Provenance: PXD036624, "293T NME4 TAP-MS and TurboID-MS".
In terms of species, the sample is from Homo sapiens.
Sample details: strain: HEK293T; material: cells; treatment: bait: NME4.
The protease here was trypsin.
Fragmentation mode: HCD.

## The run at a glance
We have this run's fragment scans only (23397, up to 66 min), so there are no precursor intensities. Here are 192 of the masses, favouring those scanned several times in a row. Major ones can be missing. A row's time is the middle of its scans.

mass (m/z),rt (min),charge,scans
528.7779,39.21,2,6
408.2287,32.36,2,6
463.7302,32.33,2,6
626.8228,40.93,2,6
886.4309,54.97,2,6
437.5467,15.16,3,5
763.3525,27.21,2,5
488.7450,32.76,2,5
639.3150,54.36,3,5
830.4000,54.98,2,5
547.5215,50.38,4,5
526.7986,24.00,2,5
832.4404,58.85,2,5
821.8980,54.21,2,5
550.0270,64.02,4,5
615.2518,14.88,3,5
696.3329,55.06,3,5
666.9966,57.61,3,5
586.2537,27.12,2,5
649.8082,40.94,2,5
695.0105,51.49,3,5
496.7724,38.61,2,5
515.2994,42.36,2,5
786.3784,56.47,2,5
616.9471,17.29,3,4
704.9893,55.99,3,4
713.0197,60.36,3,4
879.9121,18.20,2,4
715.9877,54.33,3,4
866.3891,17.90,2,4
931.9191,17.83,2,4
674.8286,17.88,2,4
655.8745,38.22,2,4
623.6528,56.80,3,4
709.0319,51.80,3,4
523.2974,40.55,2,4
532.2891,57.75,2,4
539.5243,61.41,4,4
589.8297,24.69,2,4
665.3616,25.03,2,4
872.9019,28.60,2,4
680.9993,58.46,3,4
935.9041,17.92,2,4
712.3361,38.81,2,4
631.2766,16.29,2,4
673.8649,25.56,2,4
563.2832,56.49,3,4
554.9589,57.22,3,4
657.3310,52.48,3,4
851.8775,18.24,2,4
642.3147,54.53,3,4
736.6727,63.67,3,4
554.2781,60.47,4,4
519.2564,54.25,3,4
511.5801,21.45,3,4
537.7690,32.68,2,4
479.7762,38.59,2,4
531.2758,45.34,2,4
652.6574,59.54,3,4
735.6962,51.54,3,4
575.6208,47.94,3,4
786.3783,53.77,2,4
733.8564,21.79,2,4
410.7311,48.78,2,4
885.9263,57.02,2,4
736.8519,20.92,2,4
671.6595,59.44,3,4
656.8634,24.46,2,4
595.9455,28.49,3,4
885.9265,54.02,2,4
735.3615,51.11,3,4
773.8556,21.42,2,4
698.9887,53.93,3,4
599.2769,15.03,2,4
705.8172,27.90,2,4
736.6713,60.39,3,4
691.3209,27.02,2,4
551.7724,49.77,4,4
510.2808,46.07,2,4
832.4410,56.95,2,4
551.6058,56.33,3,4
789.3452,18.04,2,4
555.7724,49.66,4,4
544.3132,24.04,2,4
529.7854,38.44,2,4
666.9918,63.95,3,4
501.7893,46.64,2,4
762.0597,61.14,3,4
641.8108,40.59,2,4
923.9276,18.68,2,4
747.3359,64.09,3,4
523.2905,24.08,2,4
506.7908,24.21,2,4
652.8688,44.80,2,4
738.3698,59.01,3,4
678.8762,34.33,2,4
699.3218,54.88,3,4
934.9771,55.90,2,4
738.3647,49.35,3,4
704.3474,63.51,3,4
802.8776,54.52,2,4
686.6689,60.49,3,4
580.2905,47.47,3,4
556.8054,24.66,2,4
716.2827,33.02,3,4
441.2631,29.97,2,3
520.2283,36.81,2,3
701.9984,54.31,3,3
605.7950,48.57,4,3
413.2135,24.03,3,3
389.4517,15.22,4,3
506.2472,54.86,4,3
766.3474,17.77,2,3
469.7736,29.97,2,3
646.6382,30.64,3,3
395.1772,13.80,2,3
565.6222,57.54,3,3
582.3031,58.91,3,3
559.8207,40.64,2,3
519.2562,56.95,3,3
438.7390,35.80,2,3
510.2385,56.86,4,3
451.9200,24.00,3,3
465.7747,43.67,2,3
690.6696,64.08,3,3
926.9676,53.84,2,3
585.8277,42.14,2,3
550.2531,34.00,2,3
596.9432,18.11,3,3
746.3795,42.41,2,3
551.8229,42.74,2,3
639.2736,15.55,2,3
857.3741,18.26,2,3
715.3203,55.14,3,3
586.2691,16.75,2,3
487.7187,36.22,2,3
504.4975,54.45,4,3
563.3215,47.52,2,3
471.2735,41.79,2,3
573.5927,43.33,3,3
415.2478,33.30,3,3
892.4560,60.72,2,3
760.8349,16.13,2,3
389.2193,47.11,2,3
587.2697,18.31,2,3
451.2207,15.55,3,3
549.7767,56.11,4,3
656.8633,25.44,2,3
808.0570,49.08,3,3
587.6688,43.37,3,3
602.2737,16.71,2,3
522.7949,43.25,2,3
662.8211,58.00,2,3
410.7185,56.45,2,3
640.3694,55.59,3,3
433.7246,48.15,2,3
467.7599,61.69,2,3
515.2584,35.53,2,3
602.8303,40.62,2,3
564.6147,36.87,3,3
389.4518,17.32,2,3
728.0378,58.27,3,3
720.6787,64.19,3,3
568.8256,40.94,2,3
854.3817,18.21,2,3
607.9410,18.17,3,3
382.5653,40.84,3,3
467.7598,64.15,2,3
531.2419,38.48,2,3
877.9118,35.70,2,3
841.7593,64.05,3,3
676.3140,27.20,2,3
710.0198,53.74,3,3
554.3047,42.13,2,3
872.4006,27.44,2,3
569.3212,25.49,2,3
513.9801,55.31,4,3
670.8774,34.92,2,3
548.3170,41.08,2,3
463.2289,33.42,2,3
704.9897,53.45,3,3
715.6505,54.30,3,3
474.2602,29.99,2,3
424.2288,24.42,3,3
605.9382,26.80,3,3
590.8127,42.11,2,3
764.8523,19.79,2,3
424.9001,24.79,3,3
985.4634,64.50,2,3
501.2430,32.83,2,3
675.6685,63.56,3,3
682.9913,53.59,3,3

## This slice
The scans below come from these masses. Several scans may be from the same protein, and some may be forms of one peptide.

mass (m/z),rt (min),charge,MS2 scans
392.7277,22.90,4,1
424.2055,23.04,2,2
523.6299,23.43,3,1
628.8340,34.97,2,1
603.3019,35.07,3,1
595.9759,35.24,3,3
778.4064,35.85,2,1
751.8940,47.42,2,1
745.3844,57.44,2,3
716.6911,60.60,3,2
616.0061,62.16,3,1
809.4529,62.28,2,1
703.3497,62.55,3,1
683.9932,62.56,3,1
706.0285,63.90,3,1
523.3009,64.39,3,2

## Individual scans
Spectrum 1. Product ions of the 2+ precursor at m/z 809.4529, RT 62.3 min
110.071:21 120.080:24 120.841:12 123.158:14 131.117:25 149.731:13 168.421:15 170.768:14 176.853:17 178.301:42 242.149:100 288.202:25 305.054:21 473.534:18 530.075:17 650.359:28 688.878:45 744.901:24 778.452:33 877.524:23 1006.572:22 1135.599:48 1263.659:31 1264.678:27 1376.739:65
Fragment annotation:
242.149 b2
1376.739 y11
1135.599 y9
688.878 y11^2
778.452 y6
1263.659 y10
650.359 y5
120.080 F immonium
877.524 y7
1006.572 y8
Assignment: LQLQEEVKNFITR
Confidence: almost certain, 99%
Alternative assignments: none

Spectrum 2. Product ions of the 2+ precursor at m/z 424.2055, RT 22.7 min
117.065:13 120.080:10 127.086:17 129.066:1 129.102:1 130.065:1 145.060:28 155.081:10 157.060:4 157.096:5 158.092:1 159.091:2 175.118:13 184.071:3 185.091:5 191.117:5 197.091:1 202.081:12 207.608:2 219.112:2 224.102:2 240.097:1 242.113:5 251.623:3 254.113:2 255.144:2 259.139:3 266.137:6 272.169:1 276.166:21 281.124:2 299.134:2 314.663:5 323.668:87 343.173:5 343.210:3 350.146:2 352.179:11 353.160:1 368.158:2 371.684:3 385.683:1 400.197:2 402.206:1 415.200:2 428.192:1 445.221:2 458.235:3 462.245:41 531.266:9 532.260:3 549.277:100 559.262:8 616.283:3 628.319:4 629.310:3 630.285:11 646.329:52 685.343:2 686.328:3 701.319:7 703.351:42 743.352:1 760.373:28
Fragment annotation:
549.277 y4
323.668 y5^2
646.329 y5
703.351 y6
462.245 y3
760.373 y7
145.060 b2
276.166 y2
127.086 int. GP-28
117.065 a2
175.118 y1
202.081 b3
352.179 y6^2
155.081 int. GP
531.266 y4-18
266.137 y4-18^2
185.091 int. PS
343.173 y6-18^2
157.096 int. PS-28
242.113 int. GPS
314.663 y5-18^2
628.319 y5-18
686.328 y6-17
184.071 b3-18
259.139 y2-17
371.684 y7-18^2
159.091 W immonium
685.343 y6-18
445.221 y3-17
415.200 p-18^2
299.134 b4
281.124 b4-18
224.102 int. GPS-18
368.158 b5-18
428.192 int. GPSW
743.352 y7-17
158.092 y1-17
Assignment: SGGPSWTR
Confidence: almost certain, 99%
Alternative assignments: none

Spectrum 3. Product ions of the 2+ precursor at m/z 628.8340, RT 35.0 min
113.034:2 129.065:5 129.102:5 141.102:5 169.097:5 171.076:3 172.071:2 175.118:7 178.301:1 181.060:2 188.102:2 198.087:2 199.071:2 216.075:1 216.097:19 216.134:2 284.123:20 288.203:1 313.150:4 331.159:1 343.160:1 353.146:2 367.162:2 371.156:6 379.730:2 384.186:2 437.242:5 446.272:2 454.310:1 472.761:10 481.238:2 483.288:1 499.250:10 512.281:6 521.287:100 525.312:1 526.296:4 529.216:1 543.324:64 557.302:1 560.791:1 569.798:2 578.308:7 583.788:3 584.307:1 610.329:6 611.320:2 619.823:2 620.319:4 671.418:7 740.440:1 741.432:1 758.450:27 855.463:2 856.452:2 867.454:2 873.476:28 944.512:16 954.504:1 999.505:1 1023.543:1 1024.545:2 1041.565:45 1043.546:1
Fragment annotation:
521.287 y10^2
543.324 y5
1041.565 y10
873.476 y8
758.450 y7
284.123 int. PAD
216.097 b2
944.512 y9
472.761 y9^2
499.250 int. PADSK
578.308 y11^2
175.118 y1
671.418 y6
371.156 int. PADS
512.281 y10-18^2
437.242 y8^2
141.102 int. PA-28
169.097 int. PA
620.319 p-17^2
313.150 b3
526.296 y5-17
188.102 a2
619.823 p-18^2
379.730 y7^2
216.134 int. SK
199.071 b2-17
856.452 y8-17
1024.545 y10-17
855.463 y8-18
446.272 y4
367.162 b4-17
198.087 b2-18
569.798 y11-17^2
384.186 b4
740.440 y7-18
288.203 y2
331.159 int. DSK
525.312 y5-18
Assignment: TNPADSKPGTIR
Confidence: almost certain, 99%
Alternative assignments: none

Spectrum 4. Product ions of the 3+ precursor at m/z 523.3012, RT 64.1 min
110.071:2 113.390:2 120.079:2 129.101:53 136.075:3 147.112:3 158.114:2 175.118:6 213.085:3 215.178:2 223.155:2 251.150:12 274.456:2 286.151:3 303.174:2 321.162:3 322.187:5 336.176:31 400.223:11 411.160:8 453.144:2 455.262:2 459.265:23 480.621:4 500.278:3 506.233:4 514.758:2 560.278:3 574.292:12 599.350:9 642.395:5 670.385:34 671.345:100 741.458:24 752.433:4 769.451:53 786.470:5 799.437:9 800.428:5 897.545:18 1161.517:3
Fragment annotation:
671.345 y6
769.451 b7
670.385 b6
336.176 y6^2
741.458 a7
459.265 y4
897.545 b8
574.292 y5
400.223 y7^2
799.437 y7
599.350 b5
175.118 y1
642.395 a6
752.433 b7-17
213.085 int. PD
500.278 b4
286.151 b2
303.174 y2
Assignment: ERTLVAVKPDGVQR
Confidence: almost certain, 99%
Alternative assignments: none

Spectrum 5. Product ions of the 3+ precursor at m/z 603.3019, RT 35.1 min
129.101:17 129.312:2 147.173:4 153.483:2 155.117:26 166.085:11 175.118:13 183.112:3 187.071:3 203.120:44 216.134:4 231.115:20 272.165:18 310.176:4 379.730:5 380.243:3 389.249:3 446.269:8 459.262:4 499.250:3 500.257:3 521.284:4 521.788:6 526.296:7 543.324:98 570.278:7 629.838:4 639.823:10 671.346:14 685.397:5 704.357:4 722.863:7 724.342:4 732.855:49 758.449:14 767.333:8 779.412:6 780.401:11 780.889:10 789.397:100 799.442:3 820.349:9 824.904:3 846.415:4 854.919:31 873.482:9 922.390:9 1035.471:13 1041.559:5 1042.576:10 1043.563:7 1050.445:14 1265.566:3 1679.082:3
Compared with scan 3, this peptide measures about 551.23 Da heavier. Shared peaks include that scan's y1, y4, y5, y7, y7^2, y8, y10 and y10^2. Shifted by that mass: scan 3's b2 to 767.333 (b7 here).
Fragment annotation:
789.397 y15^2
543.324 y5
732.855 y14^2
203.120 a2
854.919 y16^2
231.115 b2
272.165 y5^2
758.449 y7
1050.445 b10
175.118 y1
780.401 y15-18^2
780.889 y15-17^2
873.482 y8
446.269 y4
767.333 b7
570.278 y16^3
526.296 y5-17
1041.559 y10
379.730 y7^2
216.134 int. SK
521.284 y10^2
846.415 y16-17^2
724.342 y14-17^2
389.249 y3
1265.566 b12
187.071 int. AD
499.250 int. PADSK
Assignment: VMLGETNPADSKPGTIR plus a sodium ion in place of a proton (+21.982 Da), site not determined
Confidence: highly likely, 90%
Alternative assignments: none

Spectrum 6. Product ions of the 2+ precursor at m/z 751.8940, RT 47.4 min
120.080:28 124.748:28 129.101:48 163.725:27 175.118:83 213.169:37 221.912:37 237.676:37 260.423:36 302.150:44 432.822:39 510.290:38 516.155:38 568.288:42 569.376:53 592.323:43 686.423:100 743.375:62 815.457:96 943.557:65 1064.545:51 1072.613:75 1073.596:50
Fragment annotation:
686.423 y6
815.457 y7
175.118 y1
1072.613 y9
943.557 y8
743.375 p-17^2
302.150 b3
592.323 y10-18^2
120.080 F immonium
Assignment: PGFEEKEGELLVR
Confidence: almost certain, 99%
Alternative assignments: none

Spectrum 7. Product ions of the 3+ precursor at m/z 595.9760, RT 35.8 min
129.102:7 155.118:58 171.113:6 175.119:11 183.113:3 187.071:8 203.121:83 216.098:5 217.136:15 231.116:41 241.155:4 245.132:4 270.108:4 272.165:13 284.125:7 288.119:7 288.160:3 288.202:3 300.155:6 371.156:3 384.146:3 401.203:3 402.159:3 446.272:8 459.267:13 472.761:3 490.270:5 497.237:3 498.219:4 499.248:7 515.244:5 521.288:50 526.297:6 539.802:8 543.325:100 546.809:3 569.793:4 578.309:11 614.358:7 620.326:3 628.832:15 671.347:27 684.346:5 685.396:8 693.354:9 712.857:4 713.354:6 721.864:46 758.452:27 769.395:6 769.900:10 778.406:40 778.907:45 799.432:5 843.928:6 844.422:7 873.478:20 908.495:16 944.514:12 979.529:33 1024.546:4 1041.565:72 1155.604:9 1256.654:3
Relative to scan 5, the neutral mass is about 21.98 Da lighter. Shared peaks include scan 5's y1, y4, y5, y5^2, y7, y8, y10 and y10^2. Moved by the same mass, divided by the ion's charge: scan 5's y14^2 to 721.864, y15^2 to 778.406, y16^2 to 843.928.
Fragment annotation:
543.325 y5
203.121 a2
1041.565 y10
521.288 y10^2
721.864 y14^2
778.907 y15^2+i
231.116 b2
778.406 y15^2
758.452 y7
873.478 y8
217.136 int. ML-28
628.832 y12^2
272.165 y5^2
944.514 y9
175.119 y1
578.309 y11^2
769.900 y15-17^2
693.354 y13^2
1155.604 y11
187.071 int. GE
446.272 y4
844.422 y16^2+i
499.248 int. PADSK
284.125 int. PAD
288.119 int. GET
713.354 y14-17^2
526.297 y5-17
300.155 int. LGE
171.113 int. LG
843.928 y16^2
769.395 y15-18^2
684.346 y13-18^2
216.098 int. TN
569.793 y11-17^2
270.108 int. GET-18
1024.546 y10-17
712.857 y14-18^2
245.132 int. ML
288.202 y2
1256.654 y12
401.203 int. LGET
402.159 int. GETN
371.156 int. PADS
472.761 y9^2
Assignment: VMLGETNPADSKPGTIR
Confidence: almost certain, 99%
Alternative assignments: none

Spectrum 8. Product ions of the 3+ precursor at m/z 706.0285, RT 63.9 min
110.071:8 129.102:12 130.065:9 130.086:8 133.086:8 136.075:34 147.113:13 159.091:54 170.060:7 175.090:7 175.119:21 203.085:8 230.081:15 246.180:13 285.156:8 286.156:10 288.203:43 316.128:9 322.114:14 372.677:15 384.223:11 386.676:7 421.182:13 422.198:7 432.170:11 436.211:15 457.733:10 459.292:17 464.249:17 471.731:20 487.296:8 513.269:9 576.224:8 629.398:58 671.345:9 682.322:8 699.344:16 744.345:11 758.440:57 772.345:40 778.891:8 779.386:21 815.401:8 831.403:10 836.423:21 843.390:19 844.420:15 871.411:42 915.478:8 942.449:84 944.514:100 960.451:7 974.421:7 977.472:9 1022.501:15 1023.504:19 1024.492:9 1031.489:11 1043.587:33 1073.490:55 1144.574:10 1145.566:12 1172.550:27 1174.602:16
Fragment annotation:
944.514 y8
942.449 b9
629.398 y6
758.440 y7
1073.490 b10
159.091 W immonium
871.411 b8
772.345 b7
136.075 Y immonium
1043.587 y9
1172.550 b11
471.731 b9^2
459.292 y4
464.249 y8-17^2
436.211 b8^2
246.180 y2
147.113 y1
129.102 y1-18
384.223 int. GLNV
432.170 b3
744.345 b13^2
286.156 int. VW
316.128 int. WE
110.071 H immonium
285.156 int. GLN
130.086 y1-17
576.224 b5
203.085 int. AM
175.090 int. AM-28
386.676 b7^2
Assignment: YMHSGPVVAMVWEGLNVVK
Confidence: almost certain, 99%
Alternative assignments: none

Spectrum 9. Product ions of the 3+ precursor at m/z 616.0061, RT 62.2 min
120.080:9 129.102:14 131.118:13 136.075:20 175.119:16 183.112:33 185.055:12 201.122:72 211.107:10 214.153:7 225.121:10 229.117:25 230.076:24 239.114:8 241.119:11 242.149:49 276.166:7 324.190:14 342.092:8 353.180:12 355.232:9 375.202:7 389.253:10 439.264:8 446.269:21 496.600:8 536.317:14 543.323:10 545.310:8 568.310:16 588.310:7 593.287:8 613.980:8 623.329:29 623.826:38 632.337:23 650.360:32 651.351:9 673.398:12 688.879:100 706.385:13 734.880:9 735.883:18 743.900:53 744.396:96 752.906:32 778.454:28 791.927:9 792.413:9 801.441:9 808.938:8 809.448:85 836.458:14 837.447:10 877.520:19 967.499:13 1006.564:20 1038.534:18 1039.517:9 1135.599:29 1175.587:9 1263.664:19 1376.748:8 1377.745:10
Against scan 1, the neutral mass is about 228.11 Da heavier. The peaks in common include that scan's y5, y6, y7, y8, y9, y10, y11 and y11^2.
Fragment annotation:
688.879 y11^2
744.396 y12-17^2
809.448 y13^2
201.122 a2
743.900 y12-18^2
242.149 int. LQ
623.826 y10-17^2
752.906 y12^2
650.360 y5
1135.599 y9
623.329 y10-18^2
778.454 y6
229.117 b2
632.337 y10^2
1006.564 y8
877.520 y7
1263.664 y10
175.119 y1
568.310 y9^2
536.317 y4
324.190 b3-18
389.253 y3
211.107 b2-18
1377.745 y11+i
120.080 F immonium
355.232 int. LQL
439.264 y7^2
1376.748 y11
375.202 int. NFI
214.153 int. LQ-28
276.166 y2
Assignment: EVLQLQEEVKNFITR
Confidence: almost certain, 99%
Alternative assignments: none

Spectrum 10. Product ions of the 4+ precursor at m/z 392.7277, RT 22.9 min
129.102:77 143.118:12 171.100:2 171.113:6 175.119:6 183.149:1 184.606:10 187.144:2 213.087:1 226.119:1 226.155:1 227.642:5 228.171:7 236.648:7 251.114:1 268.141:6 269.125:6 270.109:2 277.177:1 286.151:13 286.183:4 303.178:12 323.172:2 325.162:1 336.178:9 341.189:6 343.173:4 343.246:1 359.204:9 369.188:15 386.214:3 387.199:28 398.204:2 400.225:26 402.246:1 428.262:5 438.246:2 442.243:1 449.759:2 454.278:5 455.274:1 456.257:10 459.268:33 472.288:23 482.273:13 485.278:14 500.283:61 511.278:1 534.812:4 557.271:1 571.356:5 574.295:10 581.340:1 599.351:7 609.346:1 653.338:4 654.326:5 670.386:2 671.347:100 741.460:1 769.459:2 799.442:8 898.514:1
Same neutral mass as scan 4, in a different charge state, but 41 min earlier. Recurring here: scan 4's y1, y2, y4, y5, y6, y6^2, y7 and y7^2.
Fragment annotation:
671.347 y6
500.283 b4
459.268 y4
387.199 b3
400.225 y7^2
472.288 a4
369.188 b3-18
485.278 y9^2
286.151 b2
482.273 b4-18
143.118 int. VA-28
303.178 y2
574.295 y5
336.178 y6^2
359.204 a3
799.442 y7
599.351 b5
228.171 int. VK
175.119 y1
269.125 b2-17
171.113 int. VA
268.141 b2-18
571.356 a5
654.326 y6-17
534.812 y10^2
653.338 y6-18
449.759 y8^2
398.204 int. KPDG
270.109 int. PDG
769.459 b7
670.386 b6
226.155 int. KP
581.340 b5-18
898.514 y8
557.271 y5-17
402.246 y3
213.087 int. PD
442.243 y4-17
741.460 a7
Assignment: ERTLVAVKPDGVQR
Confidence: almost certain, 99%
Alternative assignments: none

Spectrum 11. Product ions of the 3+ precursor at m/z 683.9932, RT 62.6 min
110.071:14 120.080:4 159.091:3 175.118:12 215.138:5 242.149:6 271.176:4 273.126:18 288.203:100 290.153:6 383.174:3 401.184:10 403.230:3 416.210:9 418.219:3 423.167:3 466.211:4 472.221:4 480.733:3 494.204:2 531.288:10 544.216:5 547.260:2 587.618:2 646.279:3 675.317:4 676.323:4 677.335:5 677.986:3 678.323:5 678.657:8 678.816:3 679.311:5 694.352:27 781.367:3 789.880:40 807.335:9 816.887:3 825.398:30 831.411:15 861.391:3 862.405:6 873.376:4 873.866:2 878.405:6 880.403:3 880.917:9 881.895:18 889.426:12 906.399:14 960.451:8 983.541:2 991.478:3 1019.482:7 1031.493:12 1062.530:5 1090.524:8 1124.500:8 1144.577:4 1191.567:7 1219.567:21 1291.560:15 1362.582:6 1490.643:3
Fragment annotation:
288.203 y2
694.352 y5
1219.567 b10
881.895 b14^2
831.411 y6
110.071 H immonium
175.118 y1
531.288 y4
416.210 y6^2
678.657 p-17^3+i
960.451 y7
1090.524 b9
1191.567 a10
678.323 p-17^3
544.216 int. HYQD
1062.530 a9
472.221 y7-17^2
873.376 b14-17^2
271.176 y2-17
403.230 y3
678.816 b11^2
480.733 y7^2
677.986 p-18^3
Assignment: TELMMEQVKEHYQDLR
Confidence: highly likely, 90%
Alternative assignments: none

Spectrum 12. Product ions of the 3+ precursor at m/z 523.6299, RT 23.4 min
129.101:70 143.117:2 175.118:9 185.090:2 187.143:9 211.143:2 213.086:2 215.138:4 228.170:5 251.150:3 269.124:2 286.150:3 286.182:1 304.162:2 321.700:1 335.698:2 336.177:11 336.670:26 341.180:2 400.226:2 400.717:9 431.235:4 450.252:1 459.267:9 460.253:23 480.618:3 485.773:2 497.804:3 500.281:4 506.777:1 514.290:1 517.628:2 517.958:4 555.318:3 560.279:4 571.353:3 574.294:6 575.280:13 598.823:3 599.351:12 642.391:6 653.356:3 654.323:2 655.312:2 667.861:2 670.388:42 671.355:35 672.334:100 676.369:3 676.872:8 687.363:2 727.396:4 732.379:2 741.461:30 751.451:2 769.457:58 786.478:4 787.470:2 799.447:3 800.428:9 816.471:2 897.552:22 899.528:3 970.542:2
Compared with scan 4, this peptide measures about 0.99 Da heavier. Shared peaks include that scan's b2, b4, b5, b6, b7, b8 and y1. Shifted by that mass, divided by the ion's charge: that scan's y2 to 304.162, y4 to 460.253, y5 to 575.280, y6 to 672.334, y6^2 to 336.670.
Fragment annotation:
672.334 y6
769.457 b7
670.388 b6
741.461 a7
336.670 y6^2
460.253 y4
897.552 b8
575.280 y5
599.351 b5
400.717 y7^2
800.428 y7
175.118 y1
187.143 int. TL-28
642.391 a6
228.170 int. VK
215.138 int. TL
500.281 b4
517.958 p-17^3
497.804 b9^2
480.618 y13^3
286.150 b2
571.353 a5
555.318 b10^2
653.356 b6-17
751.451 b7-18
517.628 p-18^3
213.086 int. PD
655.312 y6-17
970.542 y9
269.124 b2-17
335.698 b6^2
654.323 y6-18
341.180 int. KPD
304.162 y2
185.090 int. PD-28
485.773 y9^2
450.252 y8^2
Assignment: ERTLVAVKPDGVQ[Deamidated]R
Confidence: almost certain, 98%
Alternative assignments: none

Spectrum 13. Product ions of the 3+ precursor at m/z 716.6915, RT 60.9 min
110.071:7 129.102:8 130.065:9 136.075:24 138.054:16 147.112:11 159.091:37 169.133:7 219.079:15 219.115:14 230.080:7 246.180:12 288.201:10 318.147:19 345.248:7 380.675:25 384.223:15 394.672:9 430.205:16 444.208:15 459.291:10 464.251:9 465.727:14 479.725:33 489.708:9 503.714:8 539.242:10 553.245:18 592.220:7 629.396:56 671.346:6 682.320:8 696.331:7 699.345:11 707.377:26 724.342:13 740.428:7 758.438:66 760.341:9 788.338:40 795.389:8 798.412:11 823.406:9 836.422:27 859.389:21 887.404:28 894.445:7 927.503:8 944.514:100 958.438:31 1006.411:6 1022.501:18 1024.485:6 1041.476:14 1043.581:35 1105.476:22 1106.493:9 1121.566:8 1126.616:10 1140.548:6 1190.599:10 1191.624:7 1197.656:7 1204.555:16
Against scan 8, the neutral mass is about 31.99 Da heavier. Shared peaks include scan 8's y1, y2, y4, y6, y7, y8 and y9. Moved by the same mass, divided by the ion's charge: scan 8's b10 to 1105.476, b11 to 1204.555, b13^2 to 760.341.
Fragment annotation:
944.514 y8
758.438 y7
629.396 y6
788.338 b7
159.091 W immonium
1043.581 y9
479.725 b9^2
958.438 b9
887.404 b8
136.075 Y immonium
1105.476 b10
318.147 int. VAM[Oxidation]
553.245 b10^2
1204.555 b11
219.079 int. AM[Oxidation]
444.208 b8^2
384.223 int. GLNV
1041.476 b10-64
724.342 b7-64
246.180 y2
147.112 y1
1126.616 y10-64
459.291 y4
464.251 y8-17^2
823.406 b8-64
760.341 b13^2
394.672 b7^2
129.102 y1-18
592.220 b5
110.071 H immonium
1197.656 y11-64
894.445 b9-64
740.428 y7-18
345.248 y3
1140.548 b11-64
Assignment: YM[Oxidation]HSGPVVAM[Oxidation]VWEGLNVVK
Confidence: almost certain, 99%
Alternative assignments: none

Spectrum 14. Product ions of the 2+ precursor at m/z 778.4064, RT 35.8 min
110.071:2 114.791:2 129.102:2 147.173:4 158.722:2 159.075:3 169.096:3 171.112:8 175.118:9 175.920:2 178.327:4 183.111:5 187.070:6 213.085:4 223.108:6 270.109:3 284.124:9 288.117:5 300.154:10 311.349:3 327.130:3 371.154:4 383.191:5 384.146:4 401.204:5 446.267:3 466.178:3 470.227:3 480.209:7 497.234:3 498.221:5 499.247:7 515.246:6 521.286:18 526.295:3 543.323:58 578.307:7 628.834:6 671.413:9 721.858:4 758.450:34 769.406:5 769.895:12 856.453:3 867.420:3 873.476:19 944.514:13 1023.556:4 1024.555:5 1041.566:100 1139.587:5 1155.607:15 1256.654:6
Relative to scan 7, the neutral mass is about 230.11 Da lighter. Shared peaks include that scan's y9, y10, y10^2, y11, y11^2, y12, y12^2 and y14^2.
Fragment annotation:
1041.566 y10
543.323 y5
758.450 y7
873.476 y8
521.286 y10^2
1155.607 y11
944.514 y9
769.895 p-17^2
300.154 b3
671.413 y6
284.124 int. PAD
175.118 y1
171.112 b2
578.307 y11^2
499.247 int. PADSK
1256.654 y12
628.834 y12^2
187.070 int. GE
515.246 b5
401.204 b4
288.117 int. GET
498.221 b5-17
769.406 p-18^2
383.191 b4-18
721.858 y14^2
1023.556 y10-18
371.154 int. PADS
526.295 y5-17
446.267 y4
497.234 b5-18
270.109 int. GET-18
856.453 y8-17
169.096 int. PA
159.075 int. GT
Assignment: LGETNPADSKPGTIR
Confidence: almost certain, 99%
Alternative assignments: none

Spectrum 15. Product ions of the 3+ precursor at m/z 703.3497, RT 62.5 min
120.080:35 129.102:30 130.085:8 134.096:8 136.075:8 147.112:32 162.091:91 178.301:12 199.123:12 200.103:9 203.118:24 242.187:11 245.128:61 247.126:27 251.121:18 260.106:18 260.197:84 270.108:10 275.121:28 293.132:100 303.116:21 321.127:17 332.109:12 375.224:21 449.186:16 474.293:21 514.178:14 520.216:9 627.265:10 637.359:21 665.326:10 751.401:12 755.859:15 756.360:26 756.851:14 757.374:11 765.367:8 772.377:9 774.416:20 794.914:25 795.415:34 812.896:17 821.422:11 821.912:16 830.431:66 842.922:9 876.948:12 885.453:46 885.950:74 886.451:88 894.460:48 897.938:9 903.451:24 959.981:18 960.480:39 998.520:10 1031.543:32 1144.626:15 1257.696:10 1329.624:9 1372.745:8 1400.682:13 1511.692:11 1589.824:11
Fragment annotation:
293.132 a2
162.091 a1
886.451 y15-17^2+i
260.197 y2
885.950 y15-17^2
830.431 y14^2
894.460 y15^2
885.453 y7-18
960.480 y16^2+i
120.080 F immonium
795.415 y13^2+i
1031.543 y8
147.112 y1
129.102 y1-18
794.914 y13^2
903.451 y7
637.359 y5
375.224 y3
303.116 b2-18
474.293 y4
774.416 y6
260.106 int. MQ
959.981 y16^2
321.127 b2
821.912 y14-17^2
449.186 b3
1144.626 y9
332.109 int. SED
751.401 y12^2
242.187 y2-18
821.422 y14-18^2
757.374 y6-17
1257.696 y10
520.216 b4
200.103 int. QA
130.085 y1-17
1372.745 y11
136.075 Y immonium
Assignment: [Acetyl]-FMQASEDLLKEHYVDLK
Confidence: highly likely, 85%
Alternative assignments: none

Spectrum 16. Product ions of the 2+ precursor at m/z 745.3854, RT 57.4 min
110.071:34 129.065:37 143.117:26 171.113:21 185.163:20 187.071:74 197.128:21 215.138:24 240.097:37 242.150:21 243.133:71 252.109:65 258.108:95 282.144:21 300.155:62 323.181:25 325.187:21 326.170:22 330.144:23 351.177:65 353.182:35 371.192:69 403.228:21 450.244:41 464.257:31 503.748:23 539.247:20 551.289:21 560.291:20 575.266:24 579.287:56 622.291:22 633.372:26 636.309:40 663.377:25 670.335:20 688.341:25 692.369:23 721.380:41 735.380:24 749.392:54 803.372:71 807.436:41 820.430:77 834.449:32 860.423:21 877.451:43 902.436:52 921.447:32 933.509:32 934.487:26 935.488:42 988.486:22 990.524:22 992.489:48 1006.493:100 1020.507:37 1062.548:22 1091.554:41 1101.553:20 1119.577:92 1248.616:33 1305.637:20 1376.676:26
Fragment annotation:
258.108 int. GEA
1119.577 y10
820.430 y7
371.192 b4
300.155 b3
240.097 int. GEA-18
353.182 b4-18
933.509 y8
1376.676 y13
143.117 a2
990.524 y9
171.113 b2
282.144 b3-18
551.289 y10-18^2
539.247 b6-18
560.291 y10^2
670.335 b7
1101.553 y10-18
Assignment: LGEAEGLM[Oxidation]KVEAAR
Confidence: almost certain, 99%
Alternative assignments: none

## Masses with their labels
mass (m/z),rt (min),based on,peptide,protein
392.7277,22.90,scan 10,ERTLVAVKPDGVQR,NME4
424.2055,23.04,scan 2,SGGPSWTR,NME4
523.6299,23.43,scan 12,ERTLVAVKPDGVQ[Deamidated]R,NME4
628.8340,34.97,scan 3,TNPADSKPGTIR,NME1 (or a close relative)
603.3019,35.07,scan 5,VMLGETNPADSKPGTIR + a sodium ion in place of a proton (+21.982 Da) (site open),NME1 (or a close relative)
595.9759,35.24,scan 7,VMLGETNPADSKPGTIR,NME1 (or a close relative)
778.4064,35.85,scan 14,LGETNPADSKPGTIR,NME1 (or a close relative)
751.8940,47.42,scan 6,PGFEEKEGELLVR,ACSF3
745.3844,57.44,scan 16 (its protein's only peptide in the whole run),LGEAEGLM[Oxidation]KVEAAR,SLC38A10 (rests on one peptide)
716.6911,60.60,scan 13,YM[Oxidation]HSGPVVAM[Oxidation]VWEGLNVVK,NME1 (or a close relative)
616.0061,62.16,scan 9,EVLQLQEEVKNFITR,MRPS26
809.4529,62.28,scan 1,LQLQEEVKNFITR,MRPS26
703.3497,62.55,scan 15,[Acetyl]-FMQASEDLLKEHYVDLK,NME1 (or a close relative)
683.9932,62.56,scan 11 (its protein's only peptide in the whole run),TELMMEQVKEHYQDLR,NINL (rests on one peptide)
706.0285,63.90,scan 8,YMHSGPVVAMVWEGLNVVK,NME1 (or a close relative)
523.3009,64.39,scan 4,ERTLVAVKPDGVQR,NME4

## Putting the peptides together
- Scans 1 and 9: 2 peptides of Small ribosomal subunit protein mS26 (MRPS26, Q9BYN8). These scans cover residues 156-170 of its 205 residues.
- Scans 2, 4, 10 and 12: 2 peptides of Nucleoside diphosphate kinase, mitochondrial (NME4, O00746). These scans cover residues 30-51 of its 187 residues.
- Scans 3, 5, 7, 8, 13, 14 and 15: 5 peptides of Nucleoside diphosphate kinase A (NME1, P15531). These scans cover residues 40-56, 67-85 and 89-105 of its 152 residues. Each could also come from a close relative.